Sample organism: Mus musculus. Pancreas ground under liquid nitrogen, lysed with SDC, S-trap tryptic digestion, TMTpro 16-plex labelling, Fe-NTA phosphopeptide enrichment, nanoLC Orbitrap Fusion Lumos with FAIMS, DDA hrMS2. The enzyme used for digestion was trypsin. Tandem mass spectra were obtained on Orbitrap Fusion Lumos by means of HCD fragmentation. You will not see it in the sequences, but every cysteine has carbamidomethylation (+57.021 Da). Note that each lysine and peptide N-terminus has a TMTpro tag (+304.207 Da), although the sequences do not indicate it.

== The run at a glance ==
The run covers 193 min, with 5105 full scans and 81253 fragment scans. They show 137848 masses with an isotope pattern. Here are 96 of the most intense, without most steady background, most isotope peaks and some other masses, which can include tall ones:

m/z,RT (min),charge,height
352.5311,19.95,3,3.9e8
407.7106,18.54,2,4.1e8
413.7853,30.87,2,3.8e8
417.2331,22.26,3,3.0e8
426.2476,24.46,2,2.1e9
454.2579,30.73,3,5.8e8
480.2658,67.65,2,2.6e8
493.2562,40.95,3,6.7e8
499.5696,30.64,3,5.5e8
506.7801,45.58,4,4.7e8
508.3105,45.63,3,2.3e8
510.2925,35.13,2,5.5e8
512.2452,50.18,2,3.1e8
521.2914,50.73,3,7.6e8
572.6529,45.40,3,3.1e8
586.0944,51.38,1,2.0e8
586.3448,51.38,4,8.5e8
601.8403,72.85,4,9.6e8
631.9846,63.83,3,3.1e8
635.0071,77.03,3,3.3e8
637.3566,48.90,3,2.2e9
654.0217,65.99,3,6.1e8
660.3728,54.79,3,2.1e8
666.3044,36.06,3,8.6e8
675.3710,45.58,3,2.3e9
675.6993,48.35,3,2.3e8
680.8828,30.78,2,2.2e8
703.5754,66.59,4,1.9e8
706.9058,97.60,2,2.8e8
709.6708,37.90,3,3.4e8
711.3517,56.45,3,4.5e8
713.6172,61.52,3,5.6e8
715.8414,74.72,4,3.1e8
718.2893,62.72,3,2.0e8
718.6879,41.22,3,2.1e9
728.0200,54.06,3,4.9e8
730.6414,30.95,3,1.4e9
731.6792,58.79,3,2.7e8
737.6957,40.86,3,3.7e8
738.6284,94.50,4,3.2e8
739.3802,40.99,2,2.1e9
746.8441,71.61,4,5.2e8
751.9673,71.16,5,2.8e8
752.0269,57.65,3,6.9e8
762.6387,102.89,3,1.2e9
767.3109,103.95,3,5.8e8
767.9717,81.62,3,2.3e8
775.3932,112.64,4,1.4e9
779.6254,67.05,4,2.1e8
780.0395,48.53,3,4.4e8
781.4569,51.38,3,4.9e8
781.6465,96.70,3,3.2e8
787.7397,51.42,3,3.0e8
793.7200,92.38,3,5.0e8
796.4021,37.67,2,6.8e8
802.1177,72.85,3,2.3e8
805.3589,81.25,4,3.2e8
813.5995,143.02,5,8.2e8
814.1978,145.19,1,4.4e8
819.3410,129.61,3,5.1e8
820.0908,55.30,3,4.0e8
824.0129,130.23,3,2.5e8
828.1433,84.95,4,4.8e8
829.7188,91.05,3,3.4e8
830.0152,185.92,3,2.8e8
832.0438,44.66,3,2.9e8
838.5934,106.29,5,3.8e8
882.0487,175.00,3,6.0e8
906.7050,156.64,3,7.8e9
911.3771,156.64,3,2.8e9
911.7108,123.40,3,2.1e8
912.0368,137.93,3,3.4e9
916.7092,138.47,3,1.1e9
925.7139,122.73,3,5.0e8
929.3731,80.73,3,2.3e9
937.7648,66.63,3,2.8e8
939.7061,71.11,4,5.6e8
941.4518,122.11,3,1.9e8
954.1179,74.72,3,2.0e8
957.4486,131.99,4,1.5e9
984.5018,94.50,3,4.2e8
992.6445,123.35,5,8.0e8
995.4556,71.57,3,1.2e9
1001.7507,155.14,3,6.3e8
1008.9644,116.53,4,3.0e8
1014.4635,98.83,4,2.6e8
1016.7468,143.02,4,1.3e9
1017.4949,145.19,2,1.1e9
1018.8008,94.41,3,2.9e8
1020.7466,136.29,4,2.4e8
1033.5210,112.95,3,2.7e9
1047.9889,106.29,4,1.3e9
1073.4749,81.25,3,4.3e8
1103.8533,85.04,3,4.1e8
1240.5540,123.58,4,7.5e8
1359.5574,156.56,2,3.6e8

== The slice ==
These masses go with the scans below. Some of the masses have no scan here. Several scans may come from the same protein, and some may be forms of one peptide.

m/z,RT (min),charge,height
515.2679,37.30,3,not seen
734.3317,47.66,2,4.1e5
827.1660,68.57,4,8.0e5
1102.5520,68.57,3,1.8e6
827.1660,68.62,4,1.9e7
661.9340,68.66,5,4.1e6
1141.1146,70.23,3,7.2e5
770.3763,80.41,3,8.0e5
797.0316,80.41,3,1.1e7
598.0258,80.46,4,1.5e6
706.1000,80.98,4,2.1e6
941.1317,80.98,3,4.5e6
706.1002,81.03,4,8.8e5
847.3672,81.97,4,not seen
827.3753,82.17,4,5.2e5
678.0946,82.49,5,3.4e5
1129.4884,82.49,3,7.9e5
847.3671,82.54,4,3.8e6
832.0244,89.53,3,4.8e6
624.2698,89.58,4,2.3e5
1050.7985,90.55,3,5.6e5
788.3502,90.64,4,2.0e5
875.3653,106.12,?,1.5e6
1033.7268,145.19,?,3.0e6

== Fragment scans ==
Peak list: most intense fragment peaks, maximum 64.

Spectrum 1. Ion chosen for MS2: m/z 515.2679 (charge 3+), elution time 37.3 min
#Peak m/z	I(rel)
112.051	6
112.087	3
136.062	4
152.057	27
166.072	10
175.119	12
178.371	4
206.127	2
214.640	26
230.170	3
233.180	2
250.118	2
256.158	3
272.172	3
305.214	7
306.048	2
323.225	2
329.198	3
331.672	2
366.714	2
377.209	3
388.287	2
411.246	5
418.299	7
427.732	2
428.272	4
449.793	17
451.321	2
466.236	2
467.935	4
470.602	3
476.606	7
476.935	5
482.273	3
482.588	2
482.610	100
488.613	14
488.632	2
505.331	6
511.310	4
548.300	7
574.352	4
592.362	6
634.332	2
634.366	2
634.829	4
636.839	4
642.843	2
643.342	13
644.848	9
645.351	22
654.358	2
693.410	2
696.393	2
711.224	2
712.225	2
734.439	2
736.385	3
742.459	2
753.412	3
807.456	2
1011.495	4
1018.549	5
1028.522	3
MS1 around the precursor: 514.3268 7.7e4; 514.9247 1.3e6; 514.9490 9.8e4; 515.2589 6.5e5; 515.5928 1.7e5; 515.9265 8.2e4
What each peak is: {"175.119": "y1 +R", "428.272": "y3 +PR", "214.640": "y3++", "418.299": "b1 +L", "505.331": "b2 +S", "592.362": "b3 +S", "693.410": "b4 +T", "807.456": "b6 +GG", "411.246": "y3-NH3", "206.127": "y3-NH3++", "511.310": "y4-H3PO4", "256.158": "y4-H3PO4++", "696.393": "y6-H3PO4", "753.412": "y7-H3PO4", "377.209": "y7-H3PO4++", "427.732": "y8-H3PO4++", "1028.522": "y10-H3PO4", "574.352": "b3-H2O", "1018.549": "b8-H3PO4", "482.610": "precursor-H3PO4+++", "112.087": "R-NH3 immonium", "305.214": "cleaved tag"}
Best hit: LSSTGGQT(ph)PRR (0.99)
Protein: Protein IWS1 homolog (Iws1, Q8C1D8)

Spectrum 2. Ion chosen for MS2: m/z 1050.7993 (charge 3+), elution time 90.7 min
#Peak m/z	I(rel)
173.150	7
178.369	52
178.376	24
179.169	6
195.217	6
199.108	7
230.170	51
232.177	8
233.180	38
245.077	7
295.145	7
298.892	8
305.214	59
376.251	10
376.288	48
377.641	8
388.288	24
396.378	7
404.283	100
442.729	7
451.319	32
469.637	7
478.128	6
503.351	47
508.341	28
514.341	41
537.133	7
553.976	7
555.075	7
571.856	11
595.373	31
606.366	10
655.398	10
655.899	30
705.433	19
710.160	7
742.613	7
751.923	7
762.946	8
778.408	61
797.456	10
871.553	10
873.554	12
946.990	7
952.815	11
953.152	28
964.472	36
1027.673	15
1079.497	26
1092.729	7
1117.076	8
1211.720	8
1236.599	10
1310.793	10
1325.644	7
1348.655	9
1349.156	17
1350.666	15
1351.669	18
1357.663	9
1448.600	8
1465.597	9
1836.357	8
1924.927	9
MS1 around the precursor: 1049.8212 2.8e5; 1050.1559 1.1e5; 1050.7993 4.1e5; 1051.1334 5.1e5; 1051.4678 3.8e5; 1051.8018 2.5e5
What each peak is: {"451.319": "y1 +K", "508.341": "y2 +G", "595.373": "y3 +S", "1027.673": "y4 +K", "514.341": "y4++", "571.856": "y5++ +D", "404.283": "b1 +V", "503.351": "b2 +V", "778.408": "b4 +CD", "964.472": "b6 +AD", "1079.497": "b7 +D", "1211.720": "y6-H3PO4", "606.366": "y6-H3PO4++", "1310.793": "y7-H3PO4", "655.899": "y7-H3PO4++", "705.433": "y8-H3PO4++", "762.946": "y9-H3PO4++", "376.288": "a1", "305.214": "cleaved tag"}
Best hit: VVCDADDS(ph)DS(ph)DVVS(ph)DKSGK (0.95)
Protein: Protein IWS1 homolog (Iws1, Q8C1D8)

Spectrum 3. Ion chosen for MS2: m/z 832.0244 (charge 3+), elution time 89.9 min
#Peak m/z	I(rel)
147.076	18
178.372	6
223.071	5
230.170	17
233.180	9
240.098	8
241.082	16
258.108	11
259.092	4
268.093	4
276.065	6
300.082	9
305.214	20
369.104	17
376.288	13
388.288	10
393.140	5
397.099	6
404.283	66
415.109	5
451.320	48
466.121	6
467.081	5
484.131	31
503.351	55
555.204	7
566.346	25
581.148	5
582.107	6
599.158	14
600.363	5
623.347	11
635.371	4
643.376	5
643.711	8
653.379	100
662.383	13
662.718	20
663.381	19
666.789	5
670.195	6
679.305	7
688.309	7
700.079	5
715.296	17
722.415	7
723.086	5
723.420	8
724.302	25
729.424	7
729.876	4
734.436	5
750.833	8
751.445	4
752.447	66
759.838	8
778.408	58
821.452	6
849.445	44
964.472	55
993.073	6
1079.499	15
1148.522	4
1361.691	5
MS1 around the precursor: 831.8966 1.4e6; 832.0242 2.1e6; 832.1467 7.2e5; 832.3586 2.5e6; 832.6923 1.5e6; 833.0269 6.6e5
Compared with scan 2, this peptide measures about 656.32 Da lighter. Recurring here: that scan's b1, b2, b4, b6, b7 and y1.
What each peak is: {"451.320": "y1 +K", "566.346": "y2 +D", "653.379": "y3 +S", "752.447": "y4 +V", "404.283": "b1 +V", "503.351": "b2 +V", "663.381": "b3 +C", "778.408": "b4 +D", "849.445": "b5 +A", "964.472": "b6 +D", "1079.499": "b7 +D", "635.371": "y3-H2O", "734.436": "y4-H2O", "1148.522": "b8-H3PO4", "376.288": "a1", "821.452": "a5", "276.065": "int(CD)", "305.214": "cleaved tag"}
Best hit: VVCDADDS(ph)DS(ph)DVVSDK (0.99)
Protein: Protein IWS1 homolog (Iws1, Q8C1D8)

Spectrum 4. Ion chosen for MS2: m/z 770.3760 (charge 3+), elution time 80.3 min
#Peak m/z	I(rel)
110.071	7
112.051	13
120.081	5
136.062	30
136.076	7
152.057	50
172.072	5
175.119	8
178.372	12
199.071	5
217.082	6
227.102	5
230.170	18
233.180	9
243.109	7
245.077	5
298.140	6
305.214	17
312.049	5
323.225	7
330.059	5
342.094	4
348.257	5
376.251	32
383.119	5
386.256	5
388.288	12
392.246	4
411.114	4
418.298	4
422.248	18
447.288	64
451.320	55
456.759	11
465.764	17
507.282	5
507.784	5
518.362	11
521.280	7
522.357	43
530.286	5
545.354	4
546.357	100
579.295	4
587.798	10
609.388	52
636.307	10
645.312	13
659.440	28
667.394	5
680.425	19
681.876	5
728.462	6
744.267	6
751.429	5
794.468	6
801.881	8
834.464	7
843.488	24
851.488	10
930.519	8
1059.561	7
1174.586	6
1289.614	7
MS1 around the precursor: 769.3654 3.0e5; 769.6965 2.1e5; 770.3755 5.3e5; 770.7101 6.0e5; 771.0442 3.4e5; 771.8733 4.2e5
What each peak is: {"451.320": "y1 +K", "522.357": "y2 +A", "609.388": "y3 +S", "680.425": "y4 +A", "794.468": "y5 +N", "851.488": "y6 +G", "376.251": "b1 +A", "447.288": "b2 +A", "546.357": "b3 +V", "659.440": "b4 +L", "834.464": "y6-NH3", "728.462": "b5-H3PO4", "843.488": "b6-H3PO4", "930.519": "b7-H3PO4", "1059.561": "b8-H3PO4", "1174.586": "b9-H3PO4", "1289.614": "b10-H3PO4", "348.257": "a1", "518.362": "a3", "172.072": "int(GN)", "199.071": "int(SE-H2O)", "217.082": "int(SE)", "243.109": "int(AGN)", "245.077": "int(ED)", "305.214": "cleaved tag"}
Best hit: AAVLS(ph)DSEDDAGNASAK (0.98)
Protein: Protein IWS1 homolog (Iws1, Q8C1D8)

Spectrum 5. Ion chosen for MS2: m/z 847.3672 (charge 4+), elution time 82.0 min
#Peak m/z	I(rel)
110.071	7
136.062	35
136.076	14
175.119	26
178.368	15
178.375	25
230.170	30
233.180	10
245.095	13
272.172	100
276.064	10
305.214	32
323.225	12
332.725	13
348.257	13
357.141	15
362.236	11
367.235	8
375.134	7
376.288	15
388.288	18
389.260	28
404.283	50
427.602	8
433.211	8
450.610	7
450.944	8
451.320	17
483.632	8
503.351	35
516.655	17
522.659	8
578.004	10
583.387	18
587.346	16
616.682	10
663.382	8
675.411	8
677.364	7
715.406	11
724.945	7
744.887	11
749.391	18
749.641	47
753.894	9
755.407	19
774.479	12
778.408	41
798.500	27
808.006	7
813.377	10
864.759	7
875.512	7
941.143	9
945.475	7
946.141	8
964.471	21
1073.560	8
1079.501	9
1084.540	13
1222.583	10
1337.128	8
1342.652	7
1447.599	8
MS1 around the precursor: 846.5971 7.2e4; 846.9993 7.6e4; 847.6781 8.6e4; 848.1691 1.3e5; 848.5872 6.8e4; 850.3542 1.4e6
Against scan 2, this peptide measures about 236.06 Da heavier. The peaks in common include scan 2's b1, b2, b4, b6 and b7.
What each peak is: {"175.119": "y1 +R", "332.725": "y3++ +GK", "404.283": "b1 +V", "503.351": "b2 +V", "663.382": "b3 +C", "778.408": "b4 +D", "964.471": "b6 +AD", "1079.501": "b7 +D", "367.235": "y4-H3PO4++", "583.387": "y5-H3PO4++", "376.288": "a1", "375.134": "int(VCD)", "305.214": "cleaved tag"}
Best hit: VVCDADDS(ph)DS(ph)DVVS(ph)DKS(ph)GKR (0.85)
Protein: Protein IWS1 homolog (Iws1, Q8C1D8)

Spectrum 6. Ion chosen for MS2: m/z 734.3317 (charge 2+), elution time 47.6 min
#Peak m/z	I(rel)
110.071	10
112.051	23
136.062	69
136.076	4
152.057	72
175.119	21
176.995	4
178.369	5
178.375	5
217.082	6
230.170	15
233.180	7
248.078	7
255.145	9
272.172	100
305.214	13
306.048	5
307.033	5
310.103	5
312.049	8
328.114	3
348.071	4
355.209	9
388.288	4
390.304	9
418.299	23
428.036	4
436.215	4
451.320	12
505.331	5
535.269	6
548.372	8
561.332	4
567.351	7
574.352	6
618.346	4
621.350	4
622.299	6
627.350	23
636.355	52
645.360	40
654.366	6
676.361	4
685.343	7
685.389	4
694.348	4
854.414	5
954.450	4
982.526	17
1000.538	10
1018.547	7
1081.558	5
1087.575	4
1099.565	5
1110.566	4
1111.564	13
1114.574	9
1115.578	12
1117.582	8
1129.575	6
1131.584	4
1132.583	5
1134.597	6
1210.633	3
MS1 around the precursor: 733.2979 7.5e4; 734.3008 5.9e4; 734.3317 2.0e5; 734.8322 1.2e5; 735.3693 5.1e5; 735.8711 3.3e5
Compared with scan 1, this peptide measures about 76.13 Da lighter. The peaks in common include scan 1's b1, b2 and y1.
What each peak is: {"175.119": "y1 +R", "272.172": "y2 +P", "418.299": "b1 +L", "505.331": "b2 +S", "255.145": "y2-NH3", "355.209": "y3-H3PO4", "574.352": "b3-H3PO4", "390.304": "a1", "685.343": "precursor-H3PO4++", "305.214": "cleaved tag"}
Best hit: LSS(ph)TGGQT(ph)PR (0.85); alternatively LSST(ph)GGQT(ph)PR (0.10)
Localization is not certain.
Protein: Protein IWS1 homolog (Iws1, Q8C1D8)

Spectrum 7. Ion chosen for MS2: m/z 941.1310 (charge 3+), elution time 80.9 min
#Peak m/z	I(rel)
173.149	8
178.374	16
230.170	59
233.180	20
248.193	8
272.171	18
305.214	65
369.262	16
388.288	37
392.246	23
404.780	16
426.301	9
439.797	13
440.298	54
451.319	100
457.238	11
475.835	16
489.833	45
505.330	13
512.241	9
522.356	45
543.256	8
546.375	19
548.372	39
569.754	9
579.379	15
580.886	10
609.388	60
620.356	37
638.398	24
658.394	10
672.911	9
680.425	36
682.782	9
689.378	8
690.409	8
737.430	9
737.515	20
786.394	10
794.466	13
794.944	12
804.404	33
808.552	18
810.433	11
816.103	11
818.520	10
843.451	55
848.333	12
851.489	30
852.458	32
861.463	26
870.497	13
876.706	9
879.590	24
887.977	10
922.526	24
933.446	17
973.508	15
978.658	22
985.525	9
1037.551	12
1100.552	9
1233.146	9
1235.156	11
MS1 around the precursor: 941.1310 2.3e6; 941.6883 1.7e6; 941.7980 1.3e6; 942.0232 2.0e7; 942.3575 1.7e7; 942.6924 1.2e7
Compared with scan 4, the neutral mass is about 512.26 Da heavier. The peaks in common include scan 4's y1, y2, y3, y4, y5 and y6.
What each peak is: {"451.319": "y1 +K", "522.356": "y2 +A", "609.388": "y3 +S", "680.425": "y4 +A", "794.466": "y5 +N", "851.489": "y6 +G", "922.526": "y7 +A", "1037.551": "y8 +D", "737.515": "b1 +K", "369.262": "b1++", "808.552": "b2 +A", "404.780": "b2++", "879.590": "b3 +A", "440.298": "b3++", "978.658": "b4 +V", "489.833": "b4++", "546.375": "b5++ +L", "505.330": "y2-NH3", "580.886": "b6-H3PO4++", "638.398": "b7-H3PO4++", "305.214": "cleaved tag"}
Best hit: KAAVLS(ph)DS(ph)EDDAGNASAK (0.99)
Protein: Protein IWS1 homolog (Iws1, Q8C1D8)

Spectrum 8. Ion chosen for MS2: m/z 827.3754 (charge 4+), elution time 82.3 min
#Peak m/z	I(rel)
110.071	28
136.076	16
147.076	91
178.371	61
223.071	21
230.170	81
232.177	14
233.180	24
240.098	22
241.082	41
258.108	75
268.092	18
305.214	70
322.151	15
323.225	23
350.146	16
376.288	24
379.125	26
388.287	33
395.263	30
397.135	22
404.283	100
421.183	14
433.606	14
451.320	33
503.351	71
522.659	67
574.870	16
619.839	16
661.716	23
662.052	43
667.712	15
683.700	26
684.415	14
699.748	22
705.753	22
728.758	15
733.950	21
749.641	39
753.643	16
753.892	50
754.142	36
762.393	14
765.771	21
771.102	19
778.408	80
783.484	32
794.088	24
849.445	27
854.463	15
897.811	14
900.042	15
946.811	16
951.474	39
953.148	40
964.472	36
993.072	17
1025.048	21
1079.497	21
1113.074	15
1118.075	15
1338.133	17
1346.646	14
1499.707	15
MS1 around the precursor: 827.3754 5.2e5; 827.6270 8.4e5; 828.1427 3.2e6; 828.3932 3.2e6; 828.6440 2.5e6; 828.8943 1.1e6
Against scan 5, the neutral mass is about 79.97 Da lighter. Shared peaks include scan 5's b1, b2, b4, b6 and b7.
What each peak is: {"395.263": "y5+++", "433.606": "y6+++ +D", "404.283": "b1 +V", "503.351": "b2 +V", "778.408": "b4 +CD", "849.445": "b5 +A", "964.472": "b6 +D", "1079.497": "b7 +D", "684.415": "y7-H3PO4++", "733.950": "y8-H3PO4++", "783.484": "y9-H3PO4++", "376.288": "a1", "305.214": "cleaved tag"}
Best hit: VVCDADDS(ph)DS(ph)DVVS(ph)DKSGKR (0.65); alternatively VVCDADDS(ph)DS(ph)DVVSDKS(ph)GKR (0.25)
Localization is not certain.
Protein: Protein IWS1 homolog (Iws1, Q8C1D8)

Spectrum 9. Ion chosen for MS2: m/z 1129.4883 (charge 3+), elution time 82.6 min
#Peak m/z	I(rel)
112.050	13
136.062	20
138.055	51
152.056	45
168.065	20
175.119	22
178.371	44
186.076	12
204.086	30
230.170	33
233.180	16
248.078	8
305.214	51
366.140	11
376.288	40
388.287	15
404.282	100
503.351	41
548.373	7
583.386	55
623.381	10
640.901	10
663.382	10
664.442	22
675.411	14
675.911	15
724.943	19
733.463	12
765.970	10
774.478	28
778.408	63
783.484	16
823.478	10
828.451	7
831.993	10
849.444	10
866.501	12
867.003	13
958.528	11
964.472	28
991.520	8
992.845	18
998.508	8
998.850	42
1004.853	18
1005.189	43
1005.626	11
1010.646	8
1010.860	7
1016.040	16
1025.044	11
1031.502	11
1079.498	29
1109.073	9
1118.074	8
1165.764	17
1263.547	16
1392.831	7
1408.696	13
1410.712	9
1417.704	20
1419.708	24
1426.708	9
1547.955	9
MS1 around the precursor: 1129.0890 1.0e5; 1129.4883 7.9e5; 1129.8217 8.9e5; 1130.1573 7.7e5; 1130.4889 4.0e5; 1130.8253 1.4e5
Same neutral mass as scan 5, in a different charge state. Recurring here: that scan's b1, b2, b3, b4, b6, b7 and y1.
What each peak is: {"175.119": "y1 +R", "664.442": "y3 +GK", "404.282": "b1 +V", "503.351": "b2 +V", "663.382": "b3 +C", "778.408": "b4 +D", "849.444": "b5 +A", "964.472": "b6 +D", "1079.498": "b7 +D", "733.463": "y4-H3PO4", "1165.764": "y5-H3PO4", "583.386": "y5-H3PO4++", "640.901": "y6-H3PO4++", "1263.547": "b9-H3PO4", "376.288": "a1", "366.140": "int(VVS(ph))", "305.214": "cleaved tag"}
Best hit: VVCDADDS(ph)DS(ph)DVVS(ph)DKS(ph)GKR (0.95)
Protein: Protein IWS1 homolog (Iws1, Q8C1D8)

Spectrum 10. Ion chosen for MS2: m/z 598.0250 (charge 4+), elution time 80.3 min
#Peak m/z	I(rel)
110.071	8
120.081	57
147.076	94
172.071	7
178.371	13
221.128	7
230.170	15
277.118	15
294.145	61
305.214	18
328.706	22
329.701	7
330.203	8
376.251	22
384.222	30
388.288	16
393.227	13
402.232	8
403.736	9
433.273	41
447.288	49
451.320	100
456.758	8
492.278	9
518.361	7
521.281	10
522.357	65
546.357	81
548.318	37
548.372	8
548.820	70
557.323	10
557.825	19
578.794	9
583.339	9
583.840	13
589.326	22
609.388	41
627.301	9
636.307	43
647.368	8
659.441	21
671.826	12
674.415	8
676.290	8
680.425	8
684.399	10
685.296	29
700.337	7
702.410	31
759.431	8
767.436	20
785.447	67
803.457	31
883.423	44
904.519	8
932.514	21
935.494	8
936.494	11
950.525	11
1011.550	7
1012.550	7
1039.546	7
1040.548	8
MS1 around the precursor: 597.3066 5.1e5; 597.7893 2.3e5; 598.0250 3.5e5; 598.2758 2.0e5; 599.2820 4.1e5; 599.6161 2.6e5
Compared with scan 4, this peptide measures about 79.96 Da heavier. The peaks in common include scan 4's b1, b2, b3, b4, y1, y2, y3 and y4.
What each peak is: {"451.320": "y1 +K", "522.357": "y2 +A", "609.388": "y3 +S", "680.425": "y4 +A", "376.251": "b1 +A", "447.288": "b2 +A", "546.357": "b3 +V", "659.441": "b4 +L", "904.519": "y7-H2O", "518.361": "a3", "305.214": "cleaved tag"}
Best hit: AAVLS(ph)DS(ph)EDDAGNASAK (0.99)
Protein: Protein IWS1 homolog (Iws1, Q8C1D8)

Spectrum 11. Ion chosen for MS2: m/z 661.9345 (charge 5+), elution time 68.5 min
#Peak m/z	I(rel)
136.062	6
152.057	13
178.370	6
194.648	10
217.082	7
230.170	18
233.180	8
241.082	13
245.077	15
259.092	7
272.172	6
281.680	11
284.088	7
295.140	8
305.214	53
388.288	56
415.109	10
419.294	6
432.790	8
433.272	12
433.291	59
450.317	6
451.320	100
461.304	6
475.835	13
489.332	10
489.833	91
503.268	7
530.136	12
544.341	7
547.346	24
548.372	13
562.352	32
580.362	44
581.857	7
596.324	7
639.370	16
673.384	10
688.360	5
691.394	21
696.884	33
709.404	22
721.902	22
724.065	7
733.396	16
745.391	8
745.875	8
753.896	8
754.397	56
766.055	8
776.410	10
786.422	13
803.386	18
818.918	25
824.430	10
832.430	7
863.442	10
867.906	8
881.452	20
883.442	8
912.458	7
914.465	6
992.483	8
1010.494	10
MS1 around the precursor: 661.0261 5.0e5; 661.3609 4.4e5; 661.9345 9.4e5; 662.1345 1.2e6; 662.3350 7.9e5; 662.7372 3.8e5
What each peak is: {"451.320": "y1 +K", "580.362": "y2 +E", "709.404": "y3 +E", "824.430": "y4 +D", "881.452": "y5 +G", "1010.494": "y6 +E", "721.902": "y7++ +K", "786.422": "y8++ +E", "433.272": "b1 +Q", "433.291": "b2++ +K", "489.833": "b3++ +I", "547.346": "b4++ +D", "688.360": "b6++ +S(ph)D", "745.875": "b7++ +D", "803.386": "b8++ +D", "867.906": "b9++ +E", "766.055": "b11+++ +EK", "562.352": "y2-H2O", "281.680": "y2-H2O++", "691.394": "y3-H2O", "863.442": "y5-H2O", "992.483": "y6-H2O", "581.857": "b5-H3PO4++", "639.370": "b6-H3PO4++", "696.884": "b7-H3PO4++", "754.397": "b8-H3PO4++", "818.918": "b9-H3PO4++", "883.442": "b10-H3PO4++", "217.082": "int(DE-CO)", "241.082": "int(EE-H2O)", "245.077": "int(DE)", "259.092": "int(EE)", "305.214": "cleaved tag"}
Best hit: QKIDS(ph)DDDEEKEGDEEK (0.99)
Protein: Protein IWS1 homolog (Iws1, Q8C1D8)

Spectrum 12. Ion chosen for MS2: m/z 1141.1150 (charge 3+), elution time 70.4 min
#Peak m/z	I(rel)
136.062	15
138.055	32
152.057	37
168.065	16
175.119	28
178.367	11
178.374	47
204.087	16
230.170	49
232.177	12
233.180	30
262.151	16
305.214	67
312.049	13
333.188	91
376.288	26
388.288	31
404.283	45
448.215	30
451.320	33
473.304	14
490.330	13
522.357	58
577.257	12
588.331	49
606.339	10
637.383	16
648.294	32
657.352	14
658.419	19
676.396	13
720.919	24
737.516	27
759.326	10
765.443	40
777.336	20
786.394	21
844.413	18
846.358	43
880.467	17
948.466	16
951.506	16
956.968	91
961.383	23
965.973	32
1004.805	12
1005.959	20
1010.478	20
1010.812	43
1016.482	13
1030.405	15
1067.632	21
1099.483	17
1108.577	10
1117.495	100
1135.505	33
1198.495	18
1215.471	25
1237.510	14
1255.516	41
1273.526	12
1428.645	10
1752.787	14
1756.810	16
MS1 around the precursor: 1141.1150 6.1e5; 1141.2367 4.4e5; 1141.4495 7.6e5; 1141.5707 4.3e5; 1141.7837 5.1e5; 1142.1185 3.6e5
What each peak is: {"175.119": "y1 +R", "262.151": "y2 +S", "333.188": "y3 +A", "448.215": "y4 +D", "577.257": "y5 +E", "648.294": "y6 +A", "777.336": "y7 +E", "404.283": "b1 +V", "606.339": "b3 +SD", "759.326": "y7-H2O", "846.358": "y8-H3PO4", "961.383": "y9-H3PO4", "1005.959": "y16-H3PO4++", "473.304": "b2-H2O", "588.331": "b3-H2O", "1215.471": "b8-H3PO4", "376.288": "a1", "658.419": "int(PQK)", "305.214": "cleaved tag"}
Best hit: VSDS(ph)ES(ph)EDPQKGPAS(ph)DS(ph)EAEDASR (0.50); alternatively VS(ph)DSES(ph)EDPQKGPAS(ph)DS(ph)EAEDASR (0.30); alternatively VS(ph)DS(ph)ESEDPQKGPAS(ph)DS(ph)EAEDASR (0.10); alternatively VS(ph)DS(ph)ES(ph)EDPQKGPASDS(ph)EAEDASR (0.05)
Localization is not certain.
Protein: Protein IWS1 homolog (Iws1, Q8C1D8)

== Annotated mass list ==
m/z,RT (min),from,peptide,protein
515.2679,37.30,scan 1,LSSTGGQT(ph)PRR,Iws1
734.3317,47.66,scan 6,LSS(ph)TGGQT(ph)PR (site uncertain),Iws1
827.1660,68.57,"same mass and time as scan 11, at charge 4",QKIDS(ph)DDDEEKEGDEEK,Iws1
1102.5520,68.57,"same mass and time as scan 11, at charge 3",QKIDS(ph)DDDEEKEGDEEK,Iws1
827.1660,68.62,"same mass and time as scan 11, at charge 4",QKIDS(ph)DDDEEKEGDEEK,Iws1
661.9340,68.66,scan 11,QKIDS(ph)DDDEEKEGDEEK,Iws1
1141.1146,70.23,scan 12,VSDS(ph)ES(ph)EDPQKGPAS(ph)DS(ph)EAEDASR (site uncertain),Iws1
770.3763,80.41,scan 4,AAVLS(ph)DSEDDAGNASAK,Iws1
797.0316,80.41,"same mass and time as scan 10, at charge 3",AAVLS(ph)DS(ph)EDDAGNASAK,Iws1
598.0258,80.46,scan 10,AAVLS(ph)DS(ph)EDDAGNASAK,Iws1
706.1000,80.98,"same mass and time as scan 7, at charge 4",KAAVLS(ph)DS(ph)EDDAGNASAK,Iws1
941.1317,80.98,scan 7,KAAVLS(ph)DS(ph)EDDAGNASAK,Iws1
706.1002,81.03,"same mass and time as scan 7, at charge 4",KAAVLS(ph)DS(ph)EDDAGNASAK,Iws1
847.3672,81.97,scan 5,VVCDADDS(ph)DS(ph)DVVS(ph)DKS(ph)GKR,Iws1
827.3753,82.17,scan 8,VVCDADDS(ph)DS(ph)DVVS(ph)DKSGKR (site uncertain),Iws1
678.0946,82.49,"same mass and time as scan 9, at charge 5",VVCDADDS(ph)DS(ph)DVVS(ph)DKS(ph)GKR,Iws1
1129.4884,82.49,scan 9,VVCDADDS(ph)DS(ph)DVVS(ph)DKS(ph)GKR,Iws1
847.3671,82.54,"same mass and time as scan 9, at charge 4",VVCDADDS(ph)DS(ph)DVVS(ph)DKS(ph)GKR,Iws1
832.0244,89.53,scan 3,VVCDADDS(ph)DS(ph)DVVSDK,Iws1
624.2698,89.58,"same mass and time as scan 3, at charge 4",VVCDADDS(ph)DS(ph)DVVSDK,Iws1
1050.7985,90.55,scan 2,VVCDADDS(ph)DS(ph)DVVS(ph)DKSGK,Iws1
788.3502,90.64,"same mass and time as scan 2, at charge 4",VVCDADDS(ph)DS(ph)DVVS(ph)DKSGK,Iws1
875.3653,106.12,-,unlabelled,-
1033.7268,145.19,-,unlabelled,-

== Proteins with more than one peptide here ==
- Scans 1, 2, 3, 4, 5, 6, 7, 8, 9, 10, 11 and 12: 9 peptides of Protein IWS1 homolog (Iws1, Q8C1D8). These scans cover residues 247-270, 317-333, 338-355, 359-378 and 665-675 of its 766 residues.